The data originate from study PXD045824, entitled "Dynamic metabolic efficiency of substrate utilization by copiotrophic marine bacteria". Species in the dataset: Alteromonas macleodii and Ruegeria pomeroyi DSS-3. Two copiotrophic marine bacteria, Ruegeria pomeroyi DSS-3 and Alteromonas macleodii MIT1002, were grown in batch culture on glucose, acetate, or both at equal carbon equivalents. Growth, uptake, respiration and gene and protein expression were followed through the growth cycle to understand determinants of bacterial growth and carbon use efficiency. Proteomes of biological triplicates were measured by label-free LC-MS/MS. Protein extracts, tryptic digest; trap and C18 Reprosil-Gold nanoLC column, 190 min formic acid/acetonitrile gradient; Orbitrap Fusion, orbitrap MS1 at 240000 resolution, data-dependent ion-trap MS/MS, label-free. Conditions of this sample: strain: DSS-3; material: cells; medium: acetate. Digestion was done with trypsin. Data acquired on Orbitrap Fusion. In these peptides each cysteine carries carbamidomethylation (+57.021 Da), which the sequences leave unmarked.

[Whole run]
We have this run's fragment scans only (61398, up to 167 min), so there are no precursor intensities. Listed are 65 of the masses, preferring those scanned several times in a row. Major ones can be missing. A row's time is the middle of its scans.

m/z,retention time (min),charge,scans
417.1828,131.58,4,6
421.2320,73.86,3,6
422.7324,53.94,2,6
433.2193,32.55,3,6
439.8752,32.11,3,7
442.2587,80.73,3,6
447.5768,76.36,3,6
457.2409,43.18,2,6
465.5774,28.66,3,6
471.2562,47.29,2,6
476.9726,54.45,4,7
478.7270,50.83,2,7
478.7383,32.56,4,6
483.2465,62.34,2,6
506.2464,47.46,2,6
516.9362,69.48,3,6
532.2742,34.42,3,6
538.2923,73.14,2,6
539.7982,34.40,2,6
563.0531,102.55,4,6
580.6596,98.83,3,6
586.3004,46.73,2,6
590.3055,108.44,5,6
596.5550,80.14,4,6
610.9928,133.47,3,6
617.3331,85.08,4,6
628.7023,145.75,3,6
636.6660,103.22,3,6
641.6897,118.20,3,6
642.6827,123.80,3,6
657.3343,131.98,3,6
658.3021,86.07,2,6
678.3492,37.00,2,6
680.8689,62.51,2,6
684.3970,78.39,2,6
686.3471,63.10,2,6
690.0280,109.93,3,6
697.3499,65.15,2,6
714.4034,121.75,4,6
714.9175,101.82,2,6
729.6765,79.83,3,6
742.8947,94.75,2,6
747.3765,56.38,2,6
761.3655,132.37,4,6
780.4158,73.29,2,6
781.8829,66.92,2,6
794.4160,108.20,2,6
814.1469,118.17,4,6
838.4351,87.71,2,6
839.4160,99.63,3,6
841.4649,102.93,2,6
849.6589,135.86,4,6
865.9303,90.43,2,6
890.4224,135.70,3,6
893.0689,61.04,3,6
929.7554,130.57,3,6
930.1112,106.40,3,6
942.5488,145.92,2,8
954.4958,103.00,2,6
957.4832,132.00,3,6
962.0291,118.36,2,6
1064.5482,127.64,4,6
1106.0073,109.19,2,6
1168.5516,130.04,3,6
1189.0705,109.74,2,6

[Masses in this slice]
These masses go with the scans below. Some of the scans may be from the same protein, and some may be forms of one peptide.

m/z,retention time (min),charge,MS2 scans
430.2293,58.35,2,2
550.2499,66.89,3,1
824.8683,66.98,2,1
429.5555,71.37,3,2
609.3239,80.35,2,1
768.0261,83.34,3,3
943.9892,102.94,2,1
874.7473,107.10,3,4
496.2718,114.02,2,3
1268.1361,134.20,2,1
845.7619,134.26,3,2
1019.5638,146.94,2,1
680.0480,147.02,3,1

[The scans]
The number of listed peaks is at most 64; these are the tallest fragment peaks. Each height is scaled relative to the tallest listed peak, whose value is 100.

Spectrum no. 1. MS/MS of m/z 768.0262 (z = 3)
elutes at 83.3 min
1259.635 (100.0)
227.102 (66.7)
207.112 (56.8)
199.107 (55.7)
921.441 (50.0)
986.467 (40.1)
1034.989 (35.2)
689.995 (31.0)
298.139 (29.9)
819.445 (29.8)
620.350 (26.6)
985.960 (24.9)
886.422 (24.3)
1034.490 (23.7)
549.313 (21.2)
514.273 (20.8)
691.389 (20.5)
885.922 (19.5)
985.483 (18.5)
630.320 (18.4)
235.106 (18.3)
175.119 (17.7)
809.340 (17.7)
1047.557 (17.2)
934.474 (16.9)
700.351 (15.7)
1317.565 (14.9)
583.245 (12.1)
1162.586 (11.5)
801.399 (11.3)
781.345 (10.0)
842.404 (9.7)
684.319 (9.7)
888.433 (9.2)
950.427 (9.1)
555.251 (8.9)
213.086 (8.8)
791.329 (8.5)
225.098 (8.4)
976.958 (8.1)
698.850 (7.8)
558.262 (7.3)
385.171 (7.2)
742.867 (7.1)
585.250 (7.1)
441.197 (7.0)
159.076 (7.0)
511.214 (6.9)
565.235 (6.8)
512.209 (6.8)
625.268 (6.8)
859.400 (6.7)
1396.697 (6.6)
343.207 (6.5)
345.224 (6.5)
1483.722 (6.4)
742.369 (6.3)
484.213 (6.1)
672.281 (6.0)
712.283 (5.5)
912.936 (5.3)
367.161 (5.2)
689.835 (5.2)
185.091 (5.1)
Ion assignments:
m/z 175.119: y1
m/z 345.224: y3
m/z 549.313: y5
m/z 620.350: y6
m/z 691.389: y7
m/z 819.445: y8
m/z 934.474: y9
m/z 1047.557: y10
m/z 1162.586: y11
m/z 1259.635: y12
m/z 630.320: y12 2+
m/z 1396.697: y13
m/z 698.850: y13 2+
m/z 1483.722: y14
m/z 742.369: y14 2+
m/z 842.404: y16 2+
m/z 885.922: y17 2+
m/z 921.441: y18 2+
m/z 985.960: y19 2+
m/z 1034.490: y20 2+
m/z 689.995: y20 3+
m/z 235.106: b2
m/z 912.936: y18-NH3 2+
m/z 976.958: y19-H2O 2+
m/z 207.112: a2
m/z 159.076: int. AS
m/z 185.091: int. PD-CO
m/z 199.107: int. PE-CO
m/z 213.086: int. PD
m/z 225.098: int. SH
m/z 227.102: int. PE
m/z 298.139: int. APE
m/z 385.171: int. PEAS
m/z 441.197: int. PDLD
m/z 585.250: int. PEASAE
m/z 742.867: y14 2+ M+1
m/z 886.422: y17 2+ M+1
m/z 986.467: y19 2+ M+1
m/z 1034.989: y20 2+ M+1
Sequence: YAPEASAESHPDLDQAAGFAVR
Confidence: 0.99
From: Lysine--tRNA ligase (lysS, Q5LW87)

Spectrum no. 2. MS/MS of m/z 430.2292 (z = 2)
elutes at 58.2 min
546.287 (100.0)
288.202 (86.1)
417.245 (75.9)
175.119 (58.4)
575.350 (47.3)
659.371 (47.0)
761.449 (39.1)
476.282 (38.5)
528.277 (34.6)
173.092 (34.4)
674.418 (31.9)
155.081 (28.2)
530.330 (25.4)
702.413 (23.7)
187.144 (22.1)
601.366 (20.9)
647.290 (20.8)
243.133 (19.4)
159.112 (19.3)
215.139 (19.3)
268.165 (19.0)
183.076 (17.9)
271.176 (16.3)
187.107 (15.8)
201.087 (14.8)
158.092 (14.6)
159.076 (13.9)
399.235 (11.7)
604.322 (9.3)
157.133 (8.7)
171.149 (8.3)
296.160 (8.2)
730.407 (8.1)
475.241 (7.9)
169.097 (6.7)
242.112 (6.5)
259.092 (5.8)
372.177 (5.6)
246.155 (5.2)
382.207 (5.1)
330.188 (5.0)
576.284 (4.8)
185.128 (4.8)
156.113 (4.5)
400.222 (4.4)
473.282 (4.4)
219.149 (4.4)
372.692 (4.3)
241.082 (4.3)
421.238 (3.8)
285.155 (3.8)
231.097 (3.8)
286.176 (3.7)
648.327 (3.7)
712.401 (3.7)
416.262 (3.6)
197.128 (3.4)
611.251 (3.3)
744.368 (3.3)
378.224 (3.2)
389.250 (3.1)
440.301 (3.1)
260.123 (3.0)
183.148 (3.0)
Ion assignments:
m/z 175.119: y1
m/z 288.202: y2
m/z 417.245: y3
m/z 546.287: y4
m/z 659.371: y5
m/z 330.188: y5 2+
m/z 730.407: y6
m/z 201.087: b2
m/z 158.092: y1-NH3
m/z 271.176: y2-NH3
m/z 399.235: y3-H2O
m/z 400.222: y3-NH3
m/z 528.277: y4-H2O
m/z 712.401: y6-H2O
m/z 183.076: b2-H2O
m/z 296.160: b3-H2O
m/z 173.092: a2
m/z 286.176: a3
m/z 157.133: int. AL-CO
m/z 185.128: int. AL
m/z 215.139: int. LE-CO
m/z 231.097: int. EE-CO
m/z 241.082: int. EE-H2O
m/z 243.133: int. LE
m/z 259.092: int. EE
m/z 372.177: int. LEE
Sequence: EALEELR
Confidence: 0.99
From: Lysine--tRNA ligase (lysS, Q5LW87)
Probable second peptide in the scan: VSVVSTIR/2 at m/z 430.76, with b2 187.107, y3 389.250, y4 476.282, y5 575.350, y6 674.418, y7 761.449

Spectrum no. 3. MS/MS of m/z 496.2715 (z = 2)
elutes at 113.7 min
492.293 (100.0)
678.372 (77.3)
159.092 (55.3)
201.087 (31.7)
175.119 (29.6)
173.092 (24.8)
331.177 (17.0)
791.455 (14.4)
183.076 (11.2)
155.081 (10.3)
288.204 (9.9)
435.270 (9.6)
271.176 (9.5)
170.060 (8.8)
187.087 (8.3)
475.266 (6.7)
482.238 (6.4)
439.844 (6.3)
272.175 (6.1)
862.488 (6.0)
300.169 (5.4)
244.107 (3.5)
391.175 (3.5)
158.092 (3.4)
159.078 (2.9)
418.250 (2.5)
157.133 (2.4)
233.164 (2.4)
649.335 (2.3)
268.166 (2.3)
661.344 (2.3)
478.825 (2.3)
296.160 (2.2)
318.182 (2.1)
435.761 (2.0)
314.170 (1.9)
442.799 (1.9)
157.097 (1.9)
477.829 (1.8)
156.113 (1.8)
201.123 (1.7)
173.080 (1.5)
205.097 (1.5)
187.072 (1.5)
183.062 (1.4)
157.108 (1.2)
Ion assignments:
m/z 175.119: y1
m/z 288.204: y2
m/z 435.270: y3
m/z 492.293: y4
m/z 678.372: y5
m/z 791.455: y6
m/z 862.488: y7
m/z 201.087: b2
m/z 314.170: b3
m/z 157.108: y1-H2O
m/z 158.092: y1-NH3
m/z 271.176: y2-NH3
m/z 475.266: y4-NH3
m/z 661.344: y5-NH3
m/z 331.177: y5-NH3 2+
m/z 183.076: b2-H2O
m/z 296.160: b3-H2O
m/z 482.238: b4-H2O
m/z 173.092: a2
m/z 205.097: int. GF
m/z 244.107: int. WG
m/z 272.175: int. LW-CO
m/z 300.169: int. LW
m/z 318.182: int. GFI
m/z 391.175: int. WGF
m/z 159.092: immonium W
Sequence: EALWGFIR
Confidence: 0.99
From: Lysine--tRNA ligase (lysS, Q5LW87)

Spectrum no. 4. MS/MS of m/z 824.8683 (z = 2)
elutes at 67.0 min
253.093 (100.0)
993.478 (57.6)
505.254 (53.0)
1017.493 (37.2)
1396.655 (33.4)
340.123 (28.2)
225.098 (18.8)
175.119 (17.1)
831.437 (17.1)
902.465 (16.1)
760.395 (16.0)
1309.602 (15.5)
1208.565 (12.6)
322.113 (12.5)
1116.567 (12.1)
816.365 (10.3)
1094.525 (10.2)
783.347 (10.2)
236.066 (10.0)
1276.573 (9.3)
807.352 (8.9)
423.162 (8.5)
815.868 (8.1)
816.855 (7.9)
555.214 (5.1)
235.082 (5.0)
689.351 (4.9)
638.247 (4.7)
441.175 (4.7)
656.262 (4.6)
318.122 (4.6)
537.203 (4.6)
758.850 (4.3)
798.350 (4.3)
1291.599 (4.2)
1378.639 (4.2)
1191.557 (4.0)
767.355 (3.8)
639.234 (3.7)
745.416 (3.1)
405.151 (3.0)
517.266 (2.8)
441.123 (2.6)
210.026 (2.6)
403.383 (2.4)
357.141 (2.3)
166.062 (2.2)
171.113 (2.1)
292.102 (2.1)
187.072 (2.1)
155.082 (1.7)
Ion assignments:
m/z 175.119: y1
m/z 505.254: y4
m/z 783.347: y6
m/z 993.478: y8
m/z 1094.525: y9
m/z 1208.565: y10
m/z 1309.602: y11
m/z 1396.655: y12
m/z 767.355: y13 2+
m/z 253.093: b2
m/z 340.123: b3
m/z 441.175: b4
m/z 555.214: b5
m/z 656.262: b6
m/z 318.122: y2-NH3
m/z 1191.557: y10-NH3
m/z 1291.599: y11-H2O
m/z 1378.639: y12-H2O
m/z 758.850: y13-NH3 2+
m/z 235.082: b2-H2O
m/z 322.113: b3-H2O
m/z 423.162: b4-H2O
m/z 537.203: b5-H2O
m/z 638.247: b6-H2O
m/z 639.234: b6-NH3
m/z 225.098: a2
m/z 815.868: prec-H2O 2+
m/z 816.365: prec-NH3 2+
m/z 171.113: int. GI
Sequence: DHSTNTPIYDGICR
Confidence: 0.99
From: Lysine--tRNA ligase (lysS, Q5LW87)

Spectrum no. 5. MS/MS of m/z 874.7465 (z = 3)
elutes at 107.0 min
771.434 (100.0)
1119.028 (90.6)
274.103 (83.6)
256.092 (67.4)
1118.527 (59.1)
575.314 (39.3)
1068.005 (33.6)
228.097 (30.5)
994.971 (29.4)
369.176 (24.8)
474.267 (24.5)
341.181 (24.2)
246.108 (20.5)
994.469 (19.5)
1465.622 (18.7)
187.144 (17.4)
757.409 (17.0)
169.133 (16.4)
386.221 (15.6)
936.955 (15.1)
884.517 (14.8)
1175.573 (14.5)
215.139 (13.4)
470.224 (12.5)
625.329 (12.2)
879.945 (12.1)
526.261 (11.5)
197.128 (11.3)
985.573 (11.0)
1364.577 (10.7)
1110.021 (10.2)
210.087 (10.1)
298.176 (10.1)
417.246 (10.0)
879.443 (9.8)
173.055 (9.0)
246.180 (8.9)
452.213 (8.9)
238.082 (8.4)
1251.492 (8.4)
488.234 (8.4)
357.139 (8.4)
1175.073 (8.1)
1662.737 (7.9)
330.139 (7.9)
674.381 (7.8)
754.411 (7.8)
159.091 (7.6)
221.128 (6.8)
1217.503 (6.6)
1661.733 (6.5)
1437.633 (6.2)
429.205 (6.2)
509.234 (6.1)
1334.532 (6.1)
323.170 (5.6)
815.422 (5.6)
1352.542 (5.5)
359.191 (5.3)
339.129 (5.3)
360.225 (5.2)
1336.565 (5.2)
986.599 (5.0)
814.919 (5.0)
Ion assignments:
m/z 246.180: y2
m/z 360.225: y3
m/z 417.246: y4
m/z 474.267: y5
m/z 575.314: y6
m/z 674.381: y7
m/z 771.434: y8
m/z 386.221: y8 2+
m/z 884.517: y9
m/z 985.573: y10
m/z 757.409: y14 2+
m/z 814.919: y15 2+
m/z 879.443: y16 2+
m/z 936.955: y17 2+
m/z 994.469: y18 2+
m/z 1068.005: y19 2+
m/z 1118.527: y20 2+
m/z 1175.073: y21 2+
m/z 173.055: b2
m/z 274.103: b3
m/z 488.234: b5
m/z 754.411: y8-NH3
m/z 1110.021: y20-NH3 2+
m/z 256.092: b3-H2O
m/z 369.176: b4-H2O
m/z 470.224: b5-H2O
m/z 246.108: a3
m/z 169.133: int. PV-CO
m/z 187.144: int. TI-CO
m/z 197.128: int. PV
m/z 215.139: int. TI
m/z 298.176: int. PVT
m/z 330.139: int. TGGN
m/z 526.261: int. PVTGGN
m/z 159.091: immonium W
m/z 815.422: y15 2+ M+1
m/z 879.945: y16 2+ M+1
m/z 994.971: y18 2+ M+1
m/z 1119.028: y20 2+ M+1
m/z 1175.573: y21 2+ M+1
Sequence: DGTITFDDEDGREWTLPVTGGNVK
Confidence: 0.99
From: Lysine--tRNA ligase (lysS, Q5LW87)

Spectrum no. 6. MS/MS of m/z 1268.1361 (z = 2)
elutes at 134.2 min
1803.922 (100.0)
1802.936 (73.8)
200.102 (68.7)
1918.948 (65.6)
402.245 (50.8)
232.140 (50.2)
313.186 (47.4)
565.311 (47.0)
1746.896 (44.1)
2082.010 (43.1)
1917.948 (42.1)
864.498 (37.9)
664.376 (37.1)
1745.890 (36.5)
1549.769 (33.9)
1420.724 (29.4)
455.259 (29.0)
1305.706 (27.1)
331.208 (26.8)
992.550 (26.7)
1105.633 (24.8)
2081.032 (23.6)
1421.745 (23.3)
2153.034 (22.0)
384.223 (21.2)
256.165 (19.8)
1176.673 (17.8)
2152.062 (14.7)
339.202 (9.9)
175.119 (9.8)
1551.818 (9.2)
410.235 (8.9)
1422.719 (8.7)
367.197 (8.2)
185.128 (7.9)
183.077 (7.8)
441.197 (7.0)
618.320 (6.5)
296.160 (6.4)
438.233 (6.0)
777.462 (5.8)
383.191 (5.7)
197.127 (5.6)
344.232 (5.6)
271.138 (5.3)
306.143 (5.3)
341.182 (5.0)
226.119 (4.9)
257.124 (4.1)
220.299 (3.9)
Ion assignments:
m/z 175.119: y1
m/z 232.140: y2
m/z 331.208: y3
m/z 402.245: y4
m/z 565.311: y5
m/z 664.376: y6
m/z 777.462: y7
m/z 864.498: y8
m/z 992.550: y9
m/z 1105.633: y10
m/z 1176.673: y11
m/z 1305.706: y12
m/z 1420.724: y13
m/z 1549.769: y14
m/z 1745.890: y16
m/z 1802.936: y17
m/z 1917.948: y18
m/z 2081.032: y19
m/z 2152.062: y20
m/z 200.102: b2
m/z 313.186: b3
m/z 384.223: b4
m/z 455.259: b5
m/z 618.320: b6
m/z 183.077: b2-NH3
m/z 296.160: b3-NH3
m/z 367.197: b4-NH3
m/z 438.233: b5-NH3
m/z 185.128: int. LA
m/z 197.127: int. PV
m/z 256.165: int. LAA
m/z 306.143: int. AAY
m/z 383.191: int. GPVE
m/z 441.197: int. PVED
m/z 1746.896: y16 M+1
m/z 1918.948: y18 M+1
Sequence: AQLAAYDGPVEDEALQSIVYAVGR
Confidence: 0.99
From: Lysine--tRNA ligase (lysS, Q5LW87)

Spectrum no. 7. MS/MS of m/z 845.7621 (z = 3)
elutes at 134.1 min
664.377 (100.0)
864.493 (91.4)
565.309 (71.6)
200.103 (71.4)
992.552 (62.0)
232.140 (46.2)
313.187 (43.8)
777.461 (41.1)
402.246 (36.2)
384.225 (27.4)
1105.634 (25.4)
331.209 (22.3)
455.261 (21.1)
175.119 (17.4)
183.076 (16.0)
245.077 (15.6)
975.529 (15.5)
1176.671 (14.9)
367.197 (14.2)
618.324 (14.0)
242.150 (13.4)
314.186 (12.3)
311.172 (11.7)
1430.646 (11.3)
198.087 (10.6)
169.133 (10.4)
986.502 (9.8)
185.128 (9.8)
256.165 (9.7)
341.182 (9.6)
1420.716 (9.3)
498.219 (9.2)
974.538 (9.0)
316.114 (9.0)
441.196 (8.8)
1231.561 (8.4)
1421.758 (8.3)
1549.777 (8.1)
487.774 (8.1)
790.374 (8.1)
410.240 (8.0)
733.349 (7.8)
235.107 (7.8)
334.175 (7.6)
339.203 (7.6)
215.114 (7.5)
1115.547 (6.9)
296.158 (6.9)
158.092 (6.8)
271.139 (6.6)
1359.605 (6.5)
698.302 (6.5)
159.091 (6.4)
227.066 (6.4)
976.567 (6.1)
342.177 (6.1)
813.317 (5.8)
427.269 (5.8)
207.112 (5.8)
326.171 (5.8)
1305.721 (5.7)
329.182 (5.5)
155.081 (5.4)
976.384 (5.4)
Same neutral mass as scan 6, in a different charge state and at about the same time. Recurring here: that scan's y6, y7, y8, y9, y10, y11, y12 and y14.
Ion assignments:
m/z 175.119: y1
m/z 232.140: y2
m/z 331.209: y3
m/z 402.246: y4
m/z 565.309: y5
m/z 664.377: y6
m/z 777.461: y7
m/z 864.493: y8
m/z 992.552: y9
m/z 1105.634: y10
m/z 1176.671: y11
m/z 1305.721: y12
m/z 1549.777: y14
m/z 200.103: b2
m/z 313.187: b3
m/z 384.225: b4
m/z 455.261: b5
m/z 618.324: b6
m/z 733.349: b7
m/z 790.374: b8
m/z 986.502: b10
m/z 1359.605: b13
m/z 1430.646: b14
m/z 158.092: y1-NH3
m/z 215.114: y2-NH3
m/z 314.186: y3-NH3
m/z 974.538: y9-H2O
m/z 975.529: y9-NH3
m/z 487.774: y9-H2O 2+
m/z 183.076: b2-NH3
m/z 296.158: b3-NH3
m/z 367.197: b4-NH3
m/z 427.269: a5
m/z 155.081: int. GP
m/z 185.128: int. LA
m/z 207.112: int. AY-CO
m/z 227.066: int. ED-H2O
m/z 235.107: int. AY
m/z 242.150: int. QL
m/z 245.077: int. ED
m/z 256.165: int. LAA
m/z 311.172: int. LQS-H2O
m/z 316.114: int. DEA
m/z 326.171: int. PVE
m/z 329.182: int. LQS
m/z 334.175: int. VYA
m/z 441.196: int. PVED
Sequence: AQLAAYDGPVEDEALQSIVYAVGR
Confidence: 0.99
From: Lysine--tRNA ligase (lysS, Q5LW87)

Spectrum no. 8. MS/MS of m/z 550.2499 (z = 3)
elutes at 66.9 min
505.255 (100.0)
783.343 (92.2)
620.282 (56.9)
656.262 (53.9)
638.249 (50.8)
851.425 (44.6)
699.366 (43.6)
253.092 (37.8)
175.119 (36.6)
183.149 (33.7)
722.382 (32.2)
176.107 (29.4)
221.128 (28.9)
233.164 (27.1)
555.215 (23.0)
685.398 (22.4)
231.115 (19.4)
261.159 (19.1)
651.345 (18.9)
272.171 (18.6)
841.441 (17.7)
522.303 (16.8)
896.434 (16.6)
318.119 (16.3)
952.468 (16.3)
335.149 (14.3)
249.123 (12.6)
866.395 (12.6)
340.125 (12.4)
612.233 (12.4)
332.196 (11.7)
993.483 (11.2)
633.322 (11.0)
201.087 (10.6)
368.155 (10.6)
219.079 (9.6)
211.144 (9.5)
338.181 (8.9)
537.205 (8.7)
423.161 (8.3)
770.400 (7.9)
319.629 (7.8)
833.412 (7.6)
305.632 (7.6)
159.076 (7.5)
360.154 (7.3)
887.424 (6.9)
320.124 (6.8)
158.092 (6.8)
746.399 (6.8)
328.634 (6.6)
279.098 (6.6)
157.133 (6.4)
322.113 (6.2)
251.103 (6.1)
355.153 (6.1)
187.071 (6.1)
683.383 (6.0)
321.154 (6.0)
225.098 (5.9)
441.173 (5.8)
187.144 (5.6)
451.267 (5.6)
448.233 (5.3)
The same neutral mass as scan 4, at another charge and at about the same time. Shared peaks include scan 4's b3, b4, b5, b6, y1, y4, y6 and y8.
Ion assignments:
m/z 175.119: y1
m/z 335.149: y2
m/z 448.233: y3
m/z 505.255: y4
m/z 620.282: y5
m/z 783.343: y6
m/z 896.434: y7
m/z 993.483: y8
m/z 253.092: b2
m/z 340.125: b3
m/z 441.173: b4
m/z 555.215: b5
m/z 656.262: b6
m/z 328.634: b6 2+
m/z 866.395: b8
m/z 158.092: y1-NH3
m/z 318.119: y2-NH3
m/z 322.113: b3-H2O
m/z 423.161: b4-H2O
m/z 537.205: b5-H2O
m/z 638.249: b6-H2O
m/z 319.629: b6-H2O 2+
m/z 320.124: b6-NH3 2+
m/z 368.155: b7-H2O 2+
m/z 225.098: a2
m/z 183.149: int. PI-CO
m/z 211.144: int. PI
m/z 251.103: int. YD-CO
m/z 279.098: int. YD
Sequence: DHSTNTPIYDGICR
Confidence: 0.99
From: Lysine--tRNA ligase (lysS, Q5LW87)

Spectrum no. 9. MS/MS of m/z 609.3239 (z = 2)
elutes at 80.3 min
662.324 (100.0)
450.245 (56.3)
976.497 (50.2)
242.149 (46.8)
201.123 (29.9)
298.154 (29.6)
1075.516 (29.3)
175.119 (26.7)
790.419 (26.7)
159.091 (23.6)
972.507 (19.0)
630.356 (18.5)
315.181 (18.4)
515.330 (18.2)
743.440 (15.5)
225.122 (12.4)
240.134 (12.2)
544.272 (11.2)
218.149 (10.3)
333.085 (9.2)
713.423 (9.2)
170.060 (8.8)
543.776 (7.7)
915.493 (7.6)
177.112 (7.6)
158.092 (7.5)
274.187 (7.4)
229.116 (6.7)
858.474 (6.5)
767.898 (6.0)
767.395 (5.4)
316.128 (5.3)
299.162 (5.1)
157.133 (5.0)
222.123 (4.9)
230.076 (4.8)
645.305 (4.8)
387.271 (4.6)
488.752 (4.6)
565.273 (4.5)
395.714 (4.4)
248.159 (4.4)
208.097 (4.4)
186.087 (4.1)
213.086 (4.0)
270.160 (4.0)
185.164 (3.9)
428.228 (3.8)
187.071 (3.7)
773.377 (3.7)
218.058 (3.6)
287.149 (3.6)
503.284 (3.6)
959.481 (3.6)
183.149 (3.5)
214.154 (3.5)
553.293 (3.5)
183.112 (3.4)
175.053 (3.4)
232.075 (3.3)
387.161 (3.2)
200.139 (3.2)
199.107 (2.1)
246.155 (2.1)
Ion assignments:
m/z 175.119: y1
m/z 246.155: y2
m/z 450.245: y4
m/z 565.273: y5
m/z 662.324: y6
m/z 790.419: y7
m/z 395.714: y7 2+
m/z 976.497: y8
m/z 488.752: y8 2+
m/z 242.149: b2
m/z 428.228: b3
m/z 158.092: y1-NH3
m/z 543.776: y9-H2O 2+
m/z 544.272: y9-NH3 2+
m/z 225.122: b2-NH3
m/z 214.154: a2
m/z 213.086: int. PD
m/z 315.181: int. WK
m/z 159.091: immonium W
Sequence: LQWKPDFGAR
Confidence: 0.99
From: Lysine--tRNA ligase (lysS, Q5LW87)

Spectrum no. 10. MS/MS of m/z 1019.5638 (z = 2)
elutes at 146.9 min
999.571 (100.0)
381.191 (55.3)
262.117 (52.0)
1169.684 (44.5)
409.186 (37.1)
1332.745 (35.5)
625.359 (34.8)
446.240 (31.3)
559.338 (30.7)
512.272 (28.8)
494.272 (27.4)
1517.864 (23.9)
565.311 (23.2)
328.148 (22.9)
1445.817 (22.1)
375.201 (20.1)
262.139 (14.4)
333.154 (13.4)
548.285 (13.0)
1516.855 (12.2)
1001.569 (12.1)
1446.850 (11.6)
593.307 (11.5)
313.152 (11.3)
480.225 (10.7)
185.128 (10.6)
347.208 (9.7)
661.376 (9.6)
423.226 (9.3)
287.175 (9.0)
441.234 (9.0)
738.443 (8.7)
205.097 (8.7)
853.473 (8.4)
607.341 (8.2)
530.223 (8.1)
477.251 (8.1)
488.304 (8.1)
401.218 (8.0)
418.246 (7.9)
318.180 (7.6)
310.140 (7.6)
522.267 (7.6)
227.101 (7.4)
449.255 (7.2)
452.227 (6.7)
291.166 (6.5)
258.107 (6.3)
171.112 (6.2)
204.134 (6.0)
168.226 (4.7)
Ion assignments:
m/z 262.139: y2
m/z 488.304: y4
m/z 559.338: y5
m/z 999.571: y9
m/z 1169.684: y11
m/z 1332.745: y12
m/z 1445.817: y13
m/z 1516.855: y14
m/z 205.097: b2
m/z 262.117: b3
m/z 409.186: b4
m/z 522.267: b5
m/z 593.307: b6
m/z 381.191: a4
m/z 494.272: a5
m/z 565.311: a6
m/z 171.112: int. GI
m/z 185.128: int. IA
m/z 227.101: int. PE
m/z 310.140: int. PET-H2O
m/z 318.180: int. GFI
m/z 328.148: int. PET
m/z 375.201: int. GGFI
m/z 441.234: int. IPET
m/z 512.272: int. PETIA
Sequence: FGGFIALYGIPETIALIDK
Confidence: 0.99
From: Lysine--tRNA ligase (lysS, Q5LW87)

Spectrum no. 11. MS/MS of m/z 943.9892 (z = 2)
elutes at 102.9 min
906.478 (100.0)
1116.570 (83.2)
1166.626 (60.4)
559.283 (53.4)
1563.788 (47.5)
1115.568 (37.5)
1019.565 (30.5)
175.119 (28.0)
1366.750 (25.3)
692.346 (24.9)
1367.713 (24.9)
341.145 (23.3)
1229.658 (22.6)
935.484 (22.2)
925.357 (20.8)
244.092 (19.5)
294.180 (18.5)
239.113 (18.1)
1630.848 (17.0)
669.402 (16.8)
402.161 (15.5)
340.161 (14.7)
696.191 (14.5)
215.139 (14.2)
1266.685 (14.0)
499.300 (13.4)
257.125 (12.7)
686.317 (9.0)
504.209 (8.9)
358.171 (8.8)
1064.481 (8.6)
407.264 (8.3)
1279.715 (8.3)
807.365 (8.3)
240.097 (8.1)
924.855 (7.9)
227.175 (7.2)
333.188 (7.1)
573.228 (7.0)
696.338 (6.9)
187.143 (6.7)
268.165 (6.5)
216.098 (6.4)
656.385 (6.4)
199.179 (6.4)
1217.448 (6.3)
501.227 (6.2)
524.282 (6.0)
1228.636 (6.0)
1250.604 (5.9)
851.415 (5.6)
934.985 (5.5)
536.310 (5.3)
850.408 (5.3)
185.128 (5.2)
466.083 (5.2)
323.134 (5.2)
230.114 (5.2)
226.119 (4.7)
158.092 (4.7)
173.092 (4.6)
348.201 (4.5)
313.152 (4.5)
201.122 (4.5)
Ion assignments:
m/z 175.119: y1
m/z 333.188: y3
m/z 559.283: y5
m/z 696.338: y6
m/z 906.478: y8
m/z 1019.565: y9
m/z 1166.626: y10
m/z 1279.715: y11
m/z 1366.750: y12
m/z 1630.848: y14
m/z 257.125: b2
m/z 358.171: b3
m/z 158.092: y1-NH3
m/z 239.113: b2-H2O
m/z 240.097: b2-NH3
m/z 340.161: b3-H2O
m/z 341.145: b3-NH3
m/z 504.209: b4-NH3
m/z 850.408: b7-H2O
m/z 934.985: prec-H2O 2+
m/z 935.484: prec-NH3 2+
m/z 201.122: int. SI
m/z 230.114: int. QT
m/z 348.201: int. PIH
m/z 851.415: b7-H2O M+1
Sequence: QQTYSIFLPIHPETGR
Confidence: 0.99
From: Lysine--tRNA ligase (lysS, Q5LW87)

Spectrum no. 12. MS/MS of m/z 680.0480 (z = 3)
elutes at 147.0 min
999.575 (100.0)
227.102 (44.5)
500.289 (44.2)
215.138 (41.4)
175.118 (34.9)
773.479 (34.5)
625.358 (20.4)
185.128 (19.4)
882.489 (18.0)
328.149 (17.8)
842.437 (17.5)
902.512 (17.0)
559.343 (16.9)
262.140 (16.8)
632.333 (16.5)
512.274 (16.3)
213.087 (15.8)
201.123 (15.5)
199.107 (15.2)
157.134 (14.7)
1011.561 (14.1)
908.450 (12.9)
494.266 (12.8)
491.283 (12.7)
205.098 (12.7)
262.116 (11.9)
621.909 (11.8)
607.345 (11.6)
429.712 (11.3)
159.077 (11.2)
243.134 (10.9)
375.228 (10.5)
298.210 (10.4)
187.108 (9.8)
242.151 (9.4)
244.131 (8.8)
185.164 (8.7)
Same neutral mass as scan 10, in a different charge state and at about the same time. Recurring here: that scan's b2, b3, y2, y5 and y9.
Ion assignments:
m/z 262.140: y2
m/z 375.228: y3
m/z 559.343: y5
m/z 773.479: y7
m/z 902.512: y8
m/z 999.575: y9
m/z 500.289: y9 2+
m/z 205.098: b2
m/z 262.116: b3
m/z 244.131: y2-H2O
m/z 491.283: y9-H2O 2+
m/z 157.134: int. IA-CO
m/z 185.128: int. IA
m/z 199.107: int. PE-CO
m/z 215.138: int. TI
m/z 227.102: int. PE
m/z 298.210: int. IAL
m/z 328.149: int. PET
m/z 512.274: int. PETIA
m/z 625.358: int. PETIAL
Sequence: FGGFIALYGIPETIALIDK
Confidence: 0.90
From: Lysine--tRNA ligase (lysS, Q5LW87)

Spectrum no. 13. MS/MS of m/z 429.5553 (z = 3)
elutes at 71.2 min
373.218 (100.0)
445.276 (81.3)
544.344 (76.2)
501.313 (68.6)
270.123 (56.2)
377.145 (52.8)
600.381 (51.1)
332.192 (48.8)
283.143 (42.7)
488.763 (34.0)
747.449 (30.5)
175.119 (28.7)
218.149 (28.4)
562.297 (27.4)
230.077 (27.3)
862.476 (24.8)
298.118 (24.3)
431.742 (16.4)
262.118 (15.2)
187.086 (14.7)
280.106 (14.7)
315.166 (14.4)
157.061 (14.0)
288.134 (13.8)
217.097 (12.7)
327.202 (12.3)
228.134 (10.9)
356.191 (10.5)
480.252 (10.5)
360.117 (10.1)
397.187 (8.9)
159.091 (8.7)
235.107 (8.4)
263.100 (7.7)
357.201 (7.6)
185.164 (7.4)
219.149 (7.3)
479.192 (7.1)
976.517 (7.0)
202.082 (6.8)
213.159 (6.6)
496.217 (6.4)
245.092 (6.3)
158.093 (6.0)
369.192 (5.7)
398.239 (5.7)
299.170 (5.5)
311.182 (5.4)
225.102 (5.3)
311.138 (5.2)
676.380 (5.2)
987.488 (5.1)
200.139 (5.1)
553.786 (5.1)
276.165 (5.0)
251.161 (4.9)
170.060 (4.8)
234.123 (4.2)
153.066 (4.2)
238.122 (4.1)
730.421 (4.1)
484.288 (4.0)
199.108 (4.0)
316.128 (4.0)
Ion assignments:
m/z 175.119: y1
m/z 276.165: y2
m/z 373.218: y3
m/z 501.313: y4
m/z 251.161: y4 2+
m/z 600.381: y5
m/z 747.449: y6
m/z 862.476: y7
m/z 431.742: y7 2+
m/z 976.517: y8
m/z 488.763: y8 2+
m/z 562.297: y9 2+
m/z 311.138: b2
m/z 158.093: y1-NH3
m/z 356.191: y3-NH3
m/z 484.288: y4-NH3
m/z 730.421: y6-NH3
m/z 480.252: y8-NH3 2+
m/z 553.786: y9-NH3 2+
m/z 283.143: a2
m/z 397.187: a3
m/z 199.108: int. PT
m/z 202.082: int. ND-CO
m/z 230.077: int. ND
m/z 234.123: int. FN-CO
m/z 235.107: int. DF-CO
m/z 262.118: int. FN
m/z 263.100: int. DF
m/z 327.202: int. KPT
m/z 377.145: int. FND
Sequence: YFNDFVKPTR
Confidence: 0.99
From: Lysine--tRNA ligase (lysS, Q5LW87)

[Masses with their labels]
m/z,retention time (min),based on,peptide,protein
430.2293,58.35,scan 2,EALEELR,lysS
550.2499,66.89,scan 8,DHSTNTPIYDGICR,lysS
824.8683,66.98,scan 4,DHSTNTPIYDGICR,lysS
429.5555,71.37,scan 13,YFNDFVKPTR,lysS
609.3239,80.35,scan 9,LQWKPDFGAR,lysS
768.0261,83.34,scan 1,YAPEASAESHPDLDQAAGFAVR,lysS
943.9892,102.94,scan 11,QQTYSIFLPIHPETGR,lysS
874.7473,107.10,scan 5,DGTITFDDEDGREWTLPVTGGNVK,lysS
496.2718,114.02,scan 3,EALWGFIR,lysS
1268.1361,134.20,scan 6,AQLAAYDGPVEDEALQSIVYAVGR,lysS
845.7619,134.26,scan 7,AQLAAYDGPVEDEALQSIVYAVGR,lysS
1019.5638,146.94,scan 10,FGGFIALYGIPETIALIDK,lysS
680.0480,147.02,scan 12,FGGFIALYGIPETIALIDK,lysS

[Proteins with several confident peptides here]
- Scans 1, 2, 3, 4, 5, 6, 7, 8, 9, 10, 11, 12 and 13: 10 peptides of Lysine--tRNA ligase (lysS, Q5LW87). These scans cover residues 204-219, 232-265, 279-292, 416-423, 425-456, 467-497 and 523-541 of its 548 residues.